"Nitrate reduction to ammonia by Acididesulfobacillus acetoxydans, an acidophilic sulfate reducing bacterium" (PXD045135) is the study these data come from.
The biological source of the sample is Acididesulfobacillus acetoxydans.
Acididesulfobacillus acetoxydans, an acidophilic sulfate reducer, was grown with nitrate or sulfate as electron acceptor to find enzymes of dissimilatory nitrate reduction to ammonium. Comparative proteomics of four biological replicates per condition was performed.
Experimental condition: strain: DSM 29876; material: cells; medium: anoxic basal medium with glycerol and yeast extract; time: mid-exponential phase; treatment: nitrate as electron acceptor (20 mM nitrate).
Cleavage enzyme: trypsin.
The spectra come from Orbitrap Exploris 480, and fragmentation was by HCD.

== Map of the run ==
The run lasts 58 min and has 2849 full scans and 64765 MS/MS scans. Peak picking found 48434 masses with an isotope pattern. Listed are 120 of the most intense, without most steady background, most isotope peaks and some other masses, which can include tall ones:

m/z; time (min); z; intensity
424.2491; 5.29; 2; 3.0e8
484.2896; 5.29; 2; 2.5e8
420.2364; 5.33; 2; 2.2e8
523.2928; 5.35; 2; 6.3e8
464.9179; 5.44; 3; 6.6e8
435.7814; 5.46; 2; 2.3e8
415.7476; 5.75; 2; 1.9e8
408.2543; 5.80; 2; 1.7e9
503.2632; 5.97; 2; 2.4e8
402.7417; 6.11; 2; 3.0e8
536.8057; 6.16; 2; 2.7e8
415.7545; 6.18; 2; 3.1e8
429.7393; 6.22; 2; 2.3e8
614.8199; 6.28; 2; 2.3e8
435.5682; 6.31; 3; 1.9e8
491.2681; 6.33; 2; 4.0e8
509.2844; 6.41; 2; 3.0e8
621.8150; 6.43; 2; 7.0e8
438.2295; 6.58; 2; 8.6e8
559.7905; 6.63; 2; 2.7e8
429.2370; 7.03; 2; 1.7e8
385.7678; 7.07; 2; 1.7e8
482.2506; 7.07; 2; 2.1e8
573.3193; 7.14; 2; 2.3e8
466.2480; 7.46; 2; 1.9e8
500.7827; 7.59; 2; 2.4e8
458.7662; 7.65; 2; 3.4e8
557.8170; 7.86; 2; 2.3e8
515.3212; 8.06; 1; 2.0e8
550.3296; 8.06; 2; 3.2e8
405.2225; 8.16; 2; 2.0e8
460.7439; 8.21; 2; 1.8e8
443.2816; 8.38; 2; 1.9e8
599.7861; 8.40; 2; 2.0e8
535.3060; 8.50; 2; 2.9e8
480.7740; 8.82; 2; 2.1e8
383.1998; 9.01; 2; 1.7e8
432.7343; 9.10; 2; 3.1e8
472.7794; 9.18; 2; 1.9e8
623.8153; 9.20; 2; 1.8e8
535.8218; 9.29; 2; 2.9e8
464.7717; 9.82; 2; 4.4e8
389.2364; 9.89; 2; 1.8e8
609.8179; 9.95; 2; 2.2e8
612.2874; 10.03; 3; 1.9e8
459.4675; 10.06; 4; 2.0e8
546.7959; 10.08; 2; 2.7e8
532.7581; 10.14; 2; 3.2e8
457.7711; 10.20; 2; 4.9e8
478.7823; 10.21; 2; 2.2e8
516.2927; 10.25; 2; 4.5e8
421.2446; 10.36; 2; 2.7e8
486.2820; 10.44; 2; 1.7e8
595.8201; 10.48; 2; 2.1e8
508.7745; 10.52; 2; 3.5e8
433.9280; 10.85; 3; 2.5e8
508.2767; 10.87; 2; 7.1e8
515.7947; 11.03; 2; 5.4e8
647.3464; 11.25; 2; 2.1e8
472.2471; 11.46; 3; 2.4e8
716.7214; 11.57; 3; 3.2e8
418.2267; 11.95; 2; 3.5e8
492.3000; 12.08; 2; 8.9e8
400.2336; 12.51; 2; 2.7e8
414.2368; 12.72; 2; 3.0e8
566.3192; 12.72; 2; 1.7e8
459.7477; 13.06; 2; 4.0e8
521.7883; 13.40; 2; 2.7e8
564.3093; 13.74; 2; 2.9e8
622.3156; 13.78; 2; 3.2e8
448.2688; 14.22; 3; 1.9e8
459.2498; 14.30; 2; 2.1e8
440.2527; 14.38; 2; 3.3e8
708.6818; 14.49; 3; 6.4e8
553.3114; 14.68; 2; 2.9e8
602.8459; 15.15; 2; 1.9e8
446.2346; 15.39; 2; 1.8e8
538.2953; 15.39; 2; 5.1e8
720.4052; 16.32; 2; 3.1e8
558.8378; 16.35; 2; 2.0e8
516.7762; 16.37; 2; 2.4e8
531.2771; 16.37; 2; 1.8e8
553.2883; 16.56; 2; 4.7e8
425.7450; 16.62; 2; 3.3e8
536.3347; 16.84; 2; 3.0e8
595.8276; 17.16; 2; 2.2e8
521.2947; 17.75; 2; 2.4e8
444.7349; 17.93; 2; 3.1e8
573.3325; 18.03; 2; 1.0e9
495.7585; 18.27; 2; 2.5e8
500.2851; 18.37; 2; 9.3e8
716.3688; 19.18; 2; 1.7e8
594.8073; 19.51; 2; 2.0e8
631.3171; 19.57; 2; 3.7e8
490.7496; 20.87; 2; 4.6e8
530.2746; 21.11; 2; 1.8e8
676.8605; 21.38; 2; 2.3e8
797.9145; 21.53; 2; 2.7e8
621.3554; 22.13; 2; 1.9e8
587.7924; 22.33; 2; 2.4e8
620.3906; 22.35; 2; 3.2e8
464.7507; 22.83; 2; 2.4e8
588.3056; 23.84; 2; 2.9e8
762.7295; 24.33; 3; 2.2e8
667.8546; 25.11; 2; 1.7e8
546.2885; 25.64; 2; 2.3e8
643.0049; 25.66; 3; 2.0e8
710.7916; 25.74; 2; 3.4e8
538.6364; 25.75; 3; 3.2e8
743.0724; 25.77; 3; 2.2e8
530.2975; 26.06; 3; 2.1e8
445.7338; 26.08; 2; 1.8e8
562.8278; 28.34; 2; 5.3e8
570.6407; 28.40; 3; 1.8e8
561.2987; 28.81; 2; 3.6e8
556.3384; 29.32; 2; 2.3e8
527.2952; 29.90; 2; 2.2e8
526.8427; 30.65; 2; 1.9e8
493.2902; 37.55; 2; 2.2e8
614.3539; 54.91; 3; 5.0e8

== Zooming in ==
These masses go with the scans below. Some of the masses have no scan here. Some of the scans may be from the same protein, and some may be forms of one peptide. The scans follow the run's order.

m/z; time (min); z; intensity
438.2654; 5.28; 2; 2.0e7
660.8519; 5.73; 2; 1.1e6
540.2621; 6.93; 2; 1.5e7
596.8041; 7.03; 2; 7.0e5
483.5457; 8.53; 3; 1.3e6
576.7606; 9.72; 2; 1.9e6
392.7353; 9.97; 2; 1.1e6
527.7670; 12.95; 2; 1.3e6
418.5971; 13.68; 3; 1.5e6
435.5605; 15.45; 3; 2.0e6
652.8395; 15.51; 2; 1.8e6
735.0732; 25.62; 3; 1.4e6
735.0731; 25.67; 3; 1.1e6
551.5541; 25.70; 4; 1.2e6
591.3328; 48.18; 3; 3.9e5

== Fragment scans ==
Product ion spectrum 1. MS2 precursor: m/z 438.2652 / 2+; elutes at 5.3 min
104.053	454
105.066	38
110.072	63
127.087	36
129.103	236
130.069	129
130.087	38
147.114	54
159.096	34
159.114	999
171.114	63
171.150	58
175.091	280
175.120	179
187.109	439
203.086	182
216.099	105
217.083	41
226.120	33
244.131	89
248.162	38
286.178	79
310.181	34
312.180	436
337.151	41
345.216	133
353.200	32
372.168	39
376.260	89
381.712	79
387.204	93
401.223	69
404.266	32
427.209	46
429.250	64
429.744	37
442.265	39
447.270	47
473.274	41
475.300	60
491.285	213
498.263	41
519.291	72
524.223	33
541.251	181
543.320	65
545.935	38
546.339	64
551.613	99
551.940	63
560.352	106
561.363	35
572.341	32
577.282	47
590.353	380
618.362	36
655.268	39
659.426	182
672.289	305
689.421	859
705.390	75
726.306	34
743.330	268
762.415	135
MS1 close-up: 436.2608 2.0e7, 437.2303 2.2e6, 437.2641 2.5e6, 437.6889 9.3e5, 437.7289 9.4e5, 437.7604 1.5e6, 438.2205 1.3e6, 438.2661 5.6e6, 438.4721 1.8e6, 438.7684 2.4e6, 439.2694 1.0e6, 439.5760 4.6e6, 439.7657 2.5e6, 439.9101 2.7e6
Rank 1: SVVVDKTK
Confidence: confident
Could also be: none found
Source protein: Electron transfer flavoprotein subunit alpha (DEACI_2542, A0A8S0WGG4)
Peak annotations: 129.103 y1-H2O+ | 130.087 y1-NH3+ | 147.114 y1+ | 159.114 a2+ | 187.109 b2+ | 244.131 internal DK | 248.162 y2+ | 286.178 b3+ | 345.216 y6++ | 376.260 y3+ | 442.265 internal VVDK | 473.274 y4-H2O+ | 491.285 y4+ | 572.341 y5-H2O+ | 590.353 y5+ | 689.421 y6+
Another precursor seems to contribute: MAMNDHR [z=2] - 175.120 y1+ | 203.086 b2+ | 312.180 y2+ | 427.209 y3+ | 541.251 y4+ | 672.289 y5+ | 743.330 y6+

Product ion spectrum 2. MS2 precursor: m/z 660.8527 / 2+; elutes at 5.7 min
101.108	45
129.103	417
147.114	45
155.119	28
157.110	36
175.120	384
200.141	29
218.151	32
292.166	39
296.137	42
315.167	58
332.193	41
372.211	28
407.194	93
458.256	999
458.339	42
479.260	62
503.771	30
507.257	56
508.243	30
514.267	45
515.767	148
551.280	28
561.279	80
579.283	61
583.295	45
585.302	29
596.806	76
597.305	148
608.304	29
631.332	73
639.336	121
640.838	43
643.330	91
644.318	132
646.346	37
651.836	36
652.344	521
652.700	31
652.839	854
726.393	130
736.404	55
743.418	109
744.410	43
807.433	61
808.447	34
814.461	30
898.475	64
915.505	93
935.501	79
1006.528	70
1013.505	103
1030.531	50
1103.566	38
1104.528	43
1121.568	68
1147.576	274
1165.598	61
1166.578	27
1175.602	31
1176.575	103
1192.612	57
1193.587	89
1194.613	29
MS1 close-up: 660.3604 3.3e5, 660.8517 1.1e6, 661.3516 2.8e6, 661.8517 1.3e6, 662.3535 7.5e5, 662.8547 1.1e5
Rank 1: KADAGAAKEFNAK
Confidence: confident
Could also be: none found
Source protein: Electron transfer flavoprotein subunit alpha (DEACI_2542, A0A8S0WGG4)
Peak annotations: 101.108 a1+ | 129.103 y1-H2O+ | 147.114 y1+ | 200.141 b2+ | 218.151 y2+ | 315.167 b3+ | 332.193 y3+ | 479.260 y4+ | 503.771 y10++ | 514.267 b6+ | 561.279 y11++ | 579.283 b12-NH3++ | 585.302 b7+ | 596.806 y12++ | 608.304 y5+ | 651.836 prec-H2O++ | 652.344 prec-NH3++ | 736.404 y6+ | 807.433 y7+ | 935.501 y9+ | 1006.528 y10+ | 1103.566 b11+ | 1104.528 y11-NH3+ | 1121.568 y11+ | 1192.612 y12+

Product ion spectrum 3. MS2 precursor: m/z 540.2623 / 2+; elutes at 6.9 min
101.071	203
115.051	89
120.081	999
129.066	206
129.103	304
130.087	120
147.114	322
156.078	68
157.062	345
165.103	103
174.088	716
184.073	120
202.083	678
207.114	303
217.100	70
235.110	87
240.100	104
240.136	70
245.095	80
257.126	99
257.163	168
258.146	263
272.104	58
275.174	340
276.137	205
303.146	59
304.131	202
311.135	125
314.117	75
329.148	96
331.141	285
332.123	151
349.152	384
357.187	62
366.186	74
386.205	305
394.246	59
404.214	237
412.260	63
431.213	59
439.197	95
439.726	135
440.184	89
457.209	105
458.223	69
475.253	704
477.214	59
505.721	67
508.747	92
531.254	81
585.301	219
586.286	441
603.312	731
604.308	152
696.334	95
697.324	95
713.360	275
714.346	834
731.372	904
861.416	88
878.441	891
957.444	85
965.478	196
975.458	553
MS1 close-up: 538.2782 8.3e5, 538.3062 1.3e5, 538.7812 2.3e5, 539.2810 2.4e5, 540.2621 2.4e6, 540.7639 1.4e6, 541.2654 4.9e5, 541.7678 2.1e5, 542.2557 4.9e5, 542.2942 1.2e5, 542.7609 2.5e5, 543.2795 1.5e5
Rank 1: NSFQQAEQK
Confidence: confident
Could also be: none found
Source protein: Flagellar protein FliS (DEACI_2057, A0A8S0X1J3)
Peak annotations: 101.071 immonium Q | 120.081 immonium F | 129.103 y1-H2O+ | 130.087 y1-NH3+ | 147.114 y1+ | 174.088 a2+ | 184.073 b2-H2O+ | 202.083 b2+ | 207.114 internal SF-CO | 217.100 internal SF-H2O | 235.110 internal SF | 257.126 internal QQ | 257.163 y2-H2O+ | 258.146 y2-NH3+ | 275.174 y2+ | 276.137 internal FQ | 311.135 internal QAE-H2O | 329.148 internal QAE | 331.141 b3-H2O+ | 332.123 b3-NH3+ | 349.152 b3+ | 357.187 y6-H2O++ | 366.186 y6++ | 386.205 y3-H2O+ | 404.214 y3+ | 431.213 y7-NH3++ | 439.726 y7++ | 457.209 internal QQAE | 458.223 y4-NH3+ | 475.253 y4+ | 477.214 b4+ | 531.254 prec-H2O++ | 585.301 y5-H2O+ | 586.286 y5-NH3+ | 603.312 y5+ | 713.360 y6-H2O+ | 714.346 y6-NH3+ | 731.372 y6+ | 861.416 y7-NH3+ | 878.441 y7+ | 965.478 y8+

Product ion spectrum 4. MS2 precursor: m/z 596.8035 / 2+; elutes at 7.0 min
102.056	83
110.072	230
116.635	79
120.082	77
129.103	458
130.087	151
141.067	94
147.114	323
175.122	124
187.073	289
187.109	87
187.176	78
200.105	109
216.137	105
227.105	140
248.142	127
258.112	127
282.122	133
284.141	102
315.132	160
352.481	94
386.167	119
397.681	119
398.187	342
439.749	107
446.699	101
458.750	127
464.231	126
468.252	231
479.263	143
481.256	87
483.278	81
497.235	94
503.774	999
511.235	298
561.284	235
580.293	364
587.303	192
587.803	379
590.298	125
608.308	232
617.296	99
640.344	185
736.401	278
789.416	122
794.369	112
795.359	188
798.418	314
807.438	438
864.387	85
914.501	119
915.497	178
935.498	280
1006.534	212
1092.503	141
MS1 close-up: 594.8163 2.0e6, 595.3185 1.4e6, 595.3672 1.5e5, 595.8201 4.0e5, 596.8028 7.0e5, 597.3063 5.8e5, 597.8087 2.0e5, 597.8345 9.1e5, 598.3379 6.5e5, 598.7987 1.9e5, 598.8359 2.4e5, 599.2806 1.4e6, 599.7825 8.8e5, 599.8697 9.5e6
Compared with scan 2, the neutral mass is about 128.10 Da lighter. Shared peaks include that scan's y4+, y5+, y6+, y7+, y9+, y10+, y10++ and y11++. Moved by the same mass: scan 2's b3+ to 187.073 (b2+ here), b6+ to 386.167 (b5+ here).
Rank 1: ADAGAAKEFNAK
Confidence: confident
Could also be: none found
Source protein: Electron transfer flavoprotein subunit alpha (DEACI_2542, A0A8S0WGG4)
Peak annotations: 102.056 immonium E | 120.082 immonium F | 129.103 y1-H2O+ | 130.087 y1-NH3+ | 147.114 y1+ | 187.073 b2+ | 200.105 internal AGA | 258.112 b3+ | 315.132 b4+ | 386.167 b5+ | 468.252 y9++ | 479.263 y4+ | 503.774 y10++ | 561.284 y11++ | 587.803 prec-H2O++ | 590.298 y5-H2O+ | 608.308 y5+ | 736.401 y6+ | 807.438 y7+ | 935.498 y9+ | 1006.534 y10+

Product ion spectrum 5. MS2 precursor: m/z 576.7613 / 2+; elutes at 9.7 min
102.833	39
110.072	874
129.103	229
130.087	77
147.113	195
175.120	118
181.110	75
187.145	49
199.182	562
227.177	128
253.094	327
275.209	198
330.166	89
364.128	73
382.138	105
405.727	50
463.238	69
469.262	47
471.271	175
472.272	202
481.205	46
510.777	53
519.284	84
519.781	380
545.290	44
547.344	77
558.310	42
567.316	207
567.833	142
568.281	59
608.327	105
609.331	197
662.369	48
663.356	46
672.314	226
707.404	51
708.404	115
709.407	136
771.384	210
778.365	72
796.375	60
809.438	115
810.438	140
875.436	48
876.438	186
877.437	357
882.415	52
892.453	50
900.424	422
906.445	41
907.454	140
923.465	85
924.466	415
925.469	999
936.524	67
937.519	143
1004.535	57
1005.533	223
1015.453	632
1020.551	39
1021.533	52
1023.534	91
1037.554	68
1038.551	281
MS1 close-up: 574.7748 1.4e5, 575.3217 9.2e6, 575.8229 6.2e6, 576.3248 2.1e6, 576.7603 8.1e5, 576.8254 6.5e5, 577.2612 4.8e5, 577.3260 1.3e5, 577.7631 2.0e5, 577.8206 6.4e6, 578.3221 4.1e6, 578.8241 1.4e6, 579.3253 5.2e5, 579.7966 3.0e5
Rank 1: HDEVGYNYR
Confidence: confident
Could also be: none found
Source protein: DegT/DnrJ/EryC1/StrS aminotransferase family (DEACI_2050, A0A8S0W5I8)
Peak annotations: 110.072 immonium H | 175.120 y1+ | 253.094 b2+ | 364.128 b3-H2O+ | 382.138 b3+ | 481.205 b4+ | 672.314 y5+ | 771.384 y6+ | 882.415 y7-H2O+ | 900.424 y7+ | 1015.453 y8+

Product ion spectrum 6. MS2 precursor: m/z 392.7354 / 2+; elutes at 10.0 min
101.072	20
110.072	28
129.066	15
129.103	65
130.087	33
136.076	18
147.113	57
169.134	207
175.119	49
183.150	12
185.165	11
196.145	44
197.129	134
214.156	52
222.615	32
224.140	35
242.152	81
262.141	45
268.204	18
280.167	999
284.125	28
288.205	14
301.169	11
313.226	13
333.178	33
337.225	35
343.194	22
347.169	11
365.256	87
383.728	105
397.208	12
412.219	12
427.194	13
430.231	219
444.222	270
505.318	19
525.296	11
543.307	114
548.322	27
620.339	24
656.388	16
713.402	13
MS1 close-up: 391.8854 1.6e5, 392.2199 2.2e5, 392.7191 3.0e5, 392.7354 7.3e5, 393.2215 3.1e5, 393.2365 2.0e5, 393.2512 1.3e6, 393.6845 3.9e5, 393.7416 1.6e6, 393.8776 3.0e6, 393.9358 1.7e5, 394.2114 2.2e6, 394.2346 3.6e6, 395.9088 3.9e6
Rank 1: QILPADK
Confidence: confident
Could also be: none found
Source protein: DegT/DnrJ/EryC1/StrS aminotransferase family (DEACI_2050, A0A8S0W5I8)
Peak annotations: 101.072 a1+ | 129.103 y1-H2O+ | 130.087 y1-NH3+ | 147.113 y1+ | 214.156 a2+ | 224.140 b2-H2O+ | 242.152 b2+ | 262.141 y2+ | 284.125 internal PAD | 333.178 y3+ | 337.225 b3-H2O+ | 383.728 prec-H2O++ | 397.208 internal LPAD | 412.219 y4-H2O+ | 430.231 y4+ | 505.318 b5-H2O+ | 620.339 b6-H2O+

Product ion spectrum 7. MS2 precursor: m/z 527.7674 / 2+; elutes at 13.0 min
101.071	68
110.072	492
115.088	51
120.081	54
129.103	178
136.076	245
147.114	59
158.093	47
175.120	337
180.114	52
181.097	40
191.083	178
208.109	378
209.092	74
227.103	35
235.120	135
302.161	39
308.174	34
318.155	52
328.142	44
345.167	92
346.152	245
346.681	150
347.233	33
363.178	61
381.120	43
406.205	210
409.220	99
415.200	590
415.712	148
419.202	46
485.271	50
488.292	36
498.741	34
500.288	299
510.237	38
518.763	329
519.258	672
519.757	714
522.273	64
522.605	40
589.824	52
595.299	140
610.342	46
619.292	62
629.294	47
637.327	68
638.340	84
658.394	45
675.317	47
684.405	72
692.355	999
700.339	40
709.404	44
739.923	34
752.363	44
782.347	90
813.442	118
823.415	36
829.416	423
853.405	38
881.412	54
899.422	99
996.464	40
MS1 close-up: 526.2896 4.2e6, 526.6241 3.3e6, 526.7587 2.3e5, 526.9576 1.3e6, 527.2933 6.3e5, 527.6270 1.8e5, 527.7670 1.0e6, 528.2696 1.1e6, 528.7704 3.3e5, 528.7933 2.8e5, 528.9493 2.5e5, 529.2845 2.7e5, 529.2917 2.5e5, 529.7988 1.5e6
Rank 1: QPHPWAYR
Confidence: confident
Could also be: none found
Source protein: DegT/DnrJ/EryC1/StrS aminotransferase family (DEACI_2050, A0A8S0W5I8)
Peak annotations: 101.071 a1+ | 110.072 immonium H | 136.076 immonium Y | 158.093 y1-NH3+ | 175.120 y1+ | 208.109 b2-H2O+ | 209.092 b2-NH3+ | 235.120 internal PH | 345.167 b3-H2O+ | 346.152 b3-NH3+ | 346.681 y5++ | 363.178 b3+ | 409.220 y3+ | 518.763 prec-H2O++ | 519.258 prec-NH3++ | 519.757 prec-NH3++ iso1 | 595.299 y4+ | 629.294 b5-NH3+ | 692.355 y5+ | 829.416 y6+

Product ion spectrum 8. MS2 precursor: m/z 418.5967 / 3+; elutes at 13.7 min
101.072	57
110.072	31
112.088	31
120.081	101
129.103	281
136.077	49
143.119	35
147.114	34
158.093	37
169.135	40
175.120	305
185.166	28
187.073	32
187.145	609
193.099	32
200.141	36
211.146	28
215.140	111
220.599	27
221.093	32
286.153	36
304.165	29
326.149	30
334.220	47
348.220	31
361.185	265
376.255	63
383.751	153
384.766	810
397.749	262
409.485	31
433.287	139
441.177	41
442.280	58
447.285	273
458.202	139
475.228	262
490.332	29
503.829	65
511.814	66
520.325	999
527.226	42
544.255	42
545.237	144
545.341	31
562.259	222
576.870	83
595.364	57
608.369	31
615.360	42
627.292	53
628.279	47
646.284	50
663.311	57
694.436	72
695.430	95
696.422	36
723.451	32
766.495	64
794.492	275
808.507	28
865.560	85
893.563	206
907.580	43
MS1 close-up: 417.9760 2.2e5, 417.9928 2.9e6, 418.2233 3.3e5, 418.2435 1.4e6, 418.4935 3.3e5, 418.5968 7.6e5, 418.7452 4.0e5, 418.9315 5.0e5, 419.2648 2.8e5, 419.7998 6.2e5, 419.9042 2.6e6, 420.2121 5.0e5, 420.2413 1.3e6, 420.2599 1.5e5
Rank 1: TLGVDPVKLRR
Confidence: confident
Could also be: none found
Source protein: DegT/DnrJ/EryC1/StrS aminotransferase family (DEACI_2050, A0A8S0W5I8)
Peak annotations: 112.088 immonium R-NH3 | 158.093 y1-NH3+ | 175.120 y1+ | 187.145 a2+ | 215.140 b2+ | 376.255 y6-NH3++ | 384.766 y6++ | 442.280 y7++ | 511.814 y9-NH3++ | 520.325 y9++ | 576.870 y10++
Another precursor seems to contribute: AKERPLVVLTSNGER [z=4] - 200.141 b2+ | 304.165 y2+ | 361.185 y3+ | 475.228 y4+ | 562.259 y5+ | 663.311 y6+ | 794.492 b7+ | 893.563 b8+

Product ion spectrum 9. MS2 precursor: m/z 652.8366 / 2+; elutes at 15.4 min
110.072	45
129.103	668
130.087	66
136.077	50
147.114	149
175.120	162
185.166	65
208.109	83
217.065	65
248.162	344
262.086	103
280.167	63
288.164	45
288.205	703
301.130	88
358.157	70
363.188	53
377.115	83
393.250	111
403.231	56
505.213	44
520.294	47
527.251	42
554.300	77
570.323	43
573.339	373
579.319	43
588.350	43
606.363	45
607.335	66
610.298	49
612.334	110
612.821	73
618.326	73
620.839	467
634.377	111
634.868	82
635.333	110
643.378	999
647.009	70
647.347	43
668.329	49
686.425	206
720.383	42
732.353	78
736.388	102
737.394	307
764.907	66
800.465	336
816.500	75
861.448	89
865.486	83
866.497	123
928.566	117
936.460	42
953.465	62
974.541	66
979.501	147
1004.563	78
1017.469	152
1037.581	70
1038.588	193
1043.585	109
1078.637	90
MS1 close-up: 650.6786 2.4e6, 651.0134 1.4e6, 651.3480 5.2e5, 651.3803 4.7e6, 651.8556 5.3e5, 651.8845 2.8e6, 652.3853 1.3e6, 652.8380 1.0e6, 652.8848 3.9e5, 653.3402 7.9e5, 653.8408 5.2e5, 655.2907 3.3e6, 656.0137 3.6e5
Rank 1: M[Oxidation]NDKNIGLDLR
Confidence: confident
Could also be: none found
Source protein: DegT/DnrJ/EryC1/StrS aminotransferase family (DEACI_2050, A0A8S0W5I8)
Peak annotations: 175.120 y1+ | 262.086 b2+ | 288.205 y2+ | 301.130 b5-H2O++ | 358.157 b6-NH3++ | 377.115 b3+ | 403.231 y3+ | 505.213 b4+ | 570.323 y10-H2O++ | 573.339 y5+ | 579.319 y10++ | 620.839 prec-CH4SO++ | 686.425 y6+ | 800.465 y7+ | 928.566 y8+ | 1017.469 b9+ | 1043.585 y9+

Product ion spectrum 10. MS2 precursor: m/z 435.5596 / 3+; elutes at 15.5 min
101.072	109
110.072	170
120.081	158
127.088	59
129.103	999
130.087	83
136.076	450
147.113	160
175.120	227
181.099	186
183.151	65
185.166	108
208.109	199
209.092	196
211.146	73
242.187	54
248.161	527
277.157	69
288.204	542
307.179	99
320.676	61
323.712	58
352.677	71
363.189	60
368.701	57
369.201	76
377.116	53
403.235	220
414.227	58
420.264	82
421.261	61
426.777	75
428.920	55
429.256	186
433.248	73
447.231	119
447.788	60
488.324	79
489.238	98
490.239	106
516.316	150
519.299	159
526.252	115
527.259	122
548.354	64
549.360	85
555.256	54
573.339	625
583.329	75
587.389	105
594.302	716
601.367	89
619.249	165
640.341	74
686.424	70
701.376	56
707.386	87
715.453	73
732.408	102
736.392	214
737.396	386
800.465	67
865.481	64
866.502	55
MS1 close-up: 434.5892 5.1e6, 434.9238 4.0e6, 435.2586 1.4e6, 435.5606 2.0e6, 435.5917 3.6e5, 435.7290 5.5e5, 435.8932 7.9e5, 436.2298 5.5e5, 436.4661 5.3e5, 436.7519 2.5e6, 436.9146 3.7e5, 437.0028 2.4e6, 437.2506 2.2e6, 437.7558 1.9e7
The same neutral mass as scan 9, in a different charge state and at about the same time. The peaks in common include scan 9's b3+, y1+, y2+, y3+, y5+, y6+ and y7+.
Rank 1: M[Oxidation]NDKNIGLDLR
Confidence: confident
Could also be: none found
Source protein: DegT/DnrJ/EryC1/StrS aminotransferase family (DEACI_2050, A0A8S0W5I8)
Peak annotations: 175.120 y1+ | 288.204 y2+ | 377.116 b3+ | 403.235 y3+ | 414.227 prec-CH4SO+++ | 516.316 y4+ | 555.256 b5-CH4SO+ | 573.339 y5+ | 619.249 b5+ | 686.424 y6+ | 800.465 y7+

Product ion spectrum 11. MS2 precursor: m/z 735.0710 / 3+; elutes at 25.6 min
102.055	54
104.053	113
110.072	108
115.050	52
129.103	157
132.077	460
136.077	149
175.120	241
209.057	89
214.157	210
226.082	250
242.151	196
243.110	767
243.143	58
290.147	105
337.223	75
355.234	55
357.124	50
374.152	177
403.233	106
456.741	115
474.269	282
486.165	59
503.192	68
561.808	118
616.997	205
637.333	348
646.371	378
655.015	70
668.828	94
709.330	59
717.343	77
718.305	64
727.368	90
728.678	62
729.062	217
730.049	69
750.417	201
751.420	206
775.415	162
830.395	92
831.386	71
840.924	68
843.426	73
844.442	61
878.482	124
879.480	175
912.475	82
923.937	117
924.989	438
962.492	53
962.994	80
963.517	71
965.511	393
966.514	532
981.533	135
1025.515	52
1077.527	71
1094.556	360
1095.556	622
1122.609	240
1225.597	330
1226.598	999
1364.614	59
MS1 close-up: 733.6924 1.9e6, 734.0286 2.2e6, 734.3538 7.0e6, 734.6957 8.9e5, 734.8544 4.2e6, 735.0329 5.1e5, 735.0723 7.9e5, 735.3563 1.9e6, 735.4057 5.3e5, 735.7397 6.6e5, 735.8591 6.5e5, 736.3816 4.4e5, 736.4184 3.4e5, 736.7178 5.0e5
Rank 1: QILPADKESVPLHEPLFGGR
Confidence: fairly confident
Could also be: none found
Source protein: DegT/DnrJ/EryC1/StrS aminotransferase family (DEACI_2050, A0A8S0W5I8)
Peak annotations: 102.055 immonium E | 110.072 immonium H | 175.120 y1+ | 214.157 a2+ | 242.151 b2+ | 337.223 b3-H2O+ | 355.234 b3+ | 456.741 y8++ | 561.808 y10++ | 616.997 y17+++ | 646.371 y6+ | 729.062 prec-H2O+++ | 775.415 y7+ | 912.475 y8+ | 924.989 y17++ | 981.533 y18++ | 1122.609 y10+
Another precursor seems to contribute: NQMESQLYALDR [z=2] - 243.110 b2+ | 290.147 y2+ | 374.152 b3+ | 403.233 y3+ | 474.269 y4+ | 503.192 b4+ | 637.333 y5+ | 750.417 y6+ | 878.482 y7+ | 965.511 y8+ | 1094.556 y9+ | 1225.597 y10+

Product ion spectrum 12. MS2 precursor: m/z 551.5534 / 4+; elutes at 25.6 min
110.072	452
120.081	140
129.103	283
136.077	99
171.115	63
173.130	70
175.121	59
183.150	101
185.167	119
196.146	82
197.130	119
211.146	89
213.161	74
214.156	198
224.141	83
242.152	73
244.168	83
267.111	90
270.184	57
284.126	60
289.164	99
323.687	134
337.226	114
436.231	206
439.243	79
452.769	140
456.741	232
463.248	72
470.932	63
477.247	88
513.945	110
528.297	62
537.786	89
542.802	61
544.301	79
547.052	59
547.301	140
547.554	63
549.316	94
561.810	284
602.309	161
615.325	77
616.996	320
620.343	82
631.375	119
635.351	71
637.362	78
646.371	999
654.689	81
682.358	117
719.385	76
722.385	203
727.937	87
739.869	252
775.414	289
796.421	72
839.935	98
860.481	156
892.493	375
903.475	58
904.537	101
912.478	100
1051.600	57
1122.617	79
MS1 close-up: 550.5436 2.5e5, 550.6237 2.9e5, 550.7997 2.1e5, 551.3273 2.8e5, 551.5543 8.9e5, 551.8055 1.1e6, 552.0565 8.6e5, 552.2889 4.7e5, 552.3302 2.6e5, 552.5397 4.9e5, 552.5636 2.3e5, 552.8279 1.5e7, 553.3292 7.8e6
Same neutral mass as scan 11, at another charge and at about the same time. Recurring here: scan 11's y1+, y6+, y7+, y8+, y8++, y10+, y10++ and y17+++.
Rank 1: QILPADKESVPLHEPLFGGR
Confidence: confident
Could also be: none found
Source protein: DegT/DnrJ/EryC1/StrS aminotransferase family (DEACI_2050, A0A8S0W5I8)
Peak annotations: 110.072 immonium H | 120.081 immonium F | 175.121 y1+ | 183.150 internal LP-CO | 197.130 internal VP | 211.146 internal LP | 214.156 a2+ | 224.141 b2-H2O+ | 242.152 b2+ | 267.111 internal HE | 284.126 internal PAD | 289.164 y3+ | 323.687 y6++ | 337.226 b3-H2O+ | 436.231 y4+ | 439.243 b8-H2O++ | 456.741 y8++ | 477.247 internal PLHE | 547.052 prec-H2O++++ | 547.301 prec-NH3++++ | 547.554 prec-NH3++++ iso1 | 549.316 y5+ | 561.810 y10++ | 616.996 y17+++ | 620.343 b6-H2O+ | 637.362 b12-H2O++ | 646.371 y6+ | 654.689 y18+++ | 719.385 y13++ | 775.414 y7+ | 912.478 y8+ | 1122.617 y10+

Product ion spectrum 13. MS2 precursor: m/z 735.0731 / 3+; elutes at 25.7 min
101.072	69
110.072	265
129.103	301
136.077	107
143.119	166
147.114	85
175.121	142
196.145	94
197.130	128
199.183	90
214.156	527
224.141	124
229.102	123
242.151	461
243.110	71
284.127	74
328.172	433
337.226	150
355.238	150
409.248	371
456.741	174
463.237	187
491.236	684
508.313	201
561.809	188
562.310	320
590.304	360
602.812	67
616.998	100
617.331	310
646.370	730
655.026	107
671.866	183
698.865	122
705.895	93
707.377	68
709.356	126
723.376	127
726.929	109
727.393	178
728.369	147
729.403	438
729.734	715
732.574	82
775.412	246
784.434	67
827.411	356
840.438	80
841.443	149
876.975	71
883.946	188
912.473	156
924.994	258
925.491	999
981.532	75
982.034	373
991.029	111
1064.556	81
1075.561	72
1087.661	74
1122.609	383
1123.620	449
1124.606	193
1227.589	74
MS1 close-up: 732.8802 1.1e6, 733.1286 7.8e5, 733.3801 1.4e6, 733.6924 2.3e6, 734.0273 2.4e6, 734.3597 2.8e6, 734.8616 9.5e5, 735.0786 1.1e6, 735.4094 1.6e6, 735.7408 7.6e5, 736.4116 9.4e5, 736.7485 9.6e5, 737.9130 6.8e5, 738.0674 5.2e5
The same precursor as scan 11 and at about the same time. Recurring here: that scan's y7+, y8+, y8++, y10+, y10++, y17++, y17+++ and y18++.
Rank 1: QILPADKESVPLHEPLFGGR
Confidence: fairly confident
Could also be: none found
Source protein: DegT/DnrJ/EryC1/StrS aminotransferase family (DEACI_2050, A0A8S0W5I8)
Peak annotations: 101.072 a1+ | 110.072 immonium H | 175.121 y1+ | 214.156 a2+ | 224.141 b2-H2O+ | 242.151 b2+ | 284.127 internal PAD | 337.226 b3-H2O+ | 355.238 b3+ | 456.741 y8++ | 561.809 y10++ | 616.998 y17+++ | 646.370 y6+ | 705.895 b13-H2O++ | 729.403 prec-NH3+++ | 729.734 prec-NH3+++ iso1 | 775.412 y7+ | 912.473 y8+ | 924.994 y17++ | 981.532 y18++ | 1064.556 b10-NH3+ | 1122.609 y10+ | 1123.620 y10+ iso1

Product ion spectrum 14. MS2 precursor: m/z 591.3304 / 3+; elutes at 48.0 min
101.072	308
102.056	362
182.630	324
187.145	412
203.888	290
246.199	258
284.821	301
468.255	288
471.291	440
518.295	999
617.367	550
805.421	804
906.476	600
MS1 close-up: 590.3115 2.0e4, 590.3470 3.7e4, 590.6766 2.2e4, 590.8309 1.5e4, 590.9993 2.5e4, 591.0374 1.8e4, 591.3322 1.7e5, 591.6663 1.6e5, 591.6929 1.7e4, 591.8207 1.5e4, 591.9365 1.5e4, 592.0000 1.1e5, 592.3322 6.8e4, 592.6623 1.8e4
Rank 1: TLQPLAEITGMVTELR
Confidence: fairly confident
Could also be: none found
Source protein: Flagellar protein FliS (DEACI_2057, A0A8S0X1J3)
Peak annotations: 101.072 immonium Q | 102.056 immonium E | 187.145 a2+ | 518.295 y4+ | 617.367 y5+ | 805.421 y7+ | 906.476 y8+

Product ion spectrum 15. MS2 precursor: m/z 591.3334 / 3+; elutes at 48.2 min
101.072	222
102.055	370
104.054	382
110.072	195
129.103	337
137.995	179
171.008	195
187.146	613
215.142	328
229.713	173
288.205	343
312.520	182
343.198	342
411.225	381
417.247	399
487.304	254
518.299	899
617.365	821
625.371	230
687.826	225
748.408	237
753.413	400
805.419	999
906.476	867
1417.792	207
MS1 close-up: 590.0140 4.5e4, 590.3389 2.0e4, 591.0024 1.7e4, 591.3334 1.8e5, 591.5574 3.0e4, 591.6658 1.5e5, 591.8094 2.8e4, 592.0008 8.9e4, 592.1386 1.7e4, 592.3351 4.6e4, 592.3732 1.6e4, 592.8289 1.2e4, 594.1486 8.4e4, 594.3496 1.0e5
The same precursor as scan 14 and at about the same time. The peaks in common include that scan's y4+, y5+, y7+ and y8+.
Rank 1: TLQPLAEITGMVTELR
Confidence: confident
Could also be: none found
Source protein: Flagellar protein FliS (DEACI_2057, A0A8S0X1J3)
Peak annotations: 101.072 immonium Q | 102.055 immonium E | 104.054 immonium M | 187.146 a2+ | 215.142 b2+ | 288.205 y2+ | 343.198 b3+ | 411.225 internal PLAE | 417.247 y3+ | 518.299 y4+ | 617.365 y5+ | 748.408 y6+ | 753.413 b7+ | 805.419 y7+ | 906.476 y8+

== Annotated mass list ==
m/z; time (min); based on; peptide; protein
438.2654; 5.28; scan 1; SVVVDKTK; Electron transfer flavoprotein subunit alpha (A0A8S0WGG4)
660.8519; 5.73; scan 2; KADAGAAKEFNAK; Electron transfer flavoprotein subunit alpha (A0A8S0WGG4)
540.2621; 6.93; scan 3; NSFQQAEQK; Flagellar protein FliS (A0A8S0X1J3)
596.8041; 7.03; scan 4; ADAGAAKEFNAK; Electron transfer flavoprotein subunit alpha (A0A8S0WGG4)
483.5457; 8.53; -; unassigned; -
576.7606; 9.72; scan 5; HDEVGYNYR; DegT/DnrJ/EryC1/StrS aminotransferase family (A0A8S0W5I8)
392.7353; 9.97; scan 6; QILPADK; DegT/DnrJ/EryC1/StrS aminotransferase family (A0A8S0W5I8)
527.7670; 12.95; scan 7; QPHPWAYR; DegT/DnrJ/EryC1/StrS aminotransferase family (A0A8S0W5I8)
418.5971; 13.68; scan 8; TLGVDPVKLRR; DegT/DnrJ/EryC1/StrS aminotransferase family (A0A8S0W5I8)
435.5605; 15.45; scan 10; M[Oxidation]NDKNIGLDLR; DegT/DnrJ/EryC1/StrS aminotransferase family (A0A8S0W5I8)
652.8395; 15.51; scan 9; M[Oxidation]NDKNIGLDLR; DegT/DnrJ/EryC1/StrS aminotransferase family (A0A8S0W5I8)
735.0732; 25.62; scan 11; QILPADKESVPLHEPLFGGR; DegT/DnrJ/EryC1/StrS aminotransferase family (A0A8S0W5I8)
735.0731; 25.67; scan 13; QILPADKESVPLHEPLFGGR; DegT/DnrJ/EryC1/StrS aminotransferase family (A0A8S0W5I8)
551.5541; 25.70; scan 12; QILPADKESVPLHEPLFGGR; DegT/DnrJ/EryC1/StrS aminotransferase family (A0A8S0W5I8)
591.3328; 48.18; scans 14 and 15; TLQPLAEITGMVTELR; Flagellar protein FliS (A0A8S0X1J3)

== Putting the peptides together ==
- Scans 1, 2 and 4: 3 peptides of Electron transfer flavoprotein subunit alpha (DEACI_2542, A0A8S0WGG4). These scans cover residues 2-9 and 67-79 of its 439 residues.
- Scans 3, 14 and 15: 2 peptides of Flagellar protein FliS (DEACI_2057, A0A8S0X1J3). These scans cover residues 85-109 of its 120 residues.
- Scans 5, 6, 7, 8, 9, 10, 11, 12 and 13: 6 peptides of DegT/DnrJ/EryC1/StrS aminotransferase family (DEACI_2050, A0A8S0W5I8). These scans cover residues 8-18, 26-45, 137-147 and 260-276 of its 406 residues.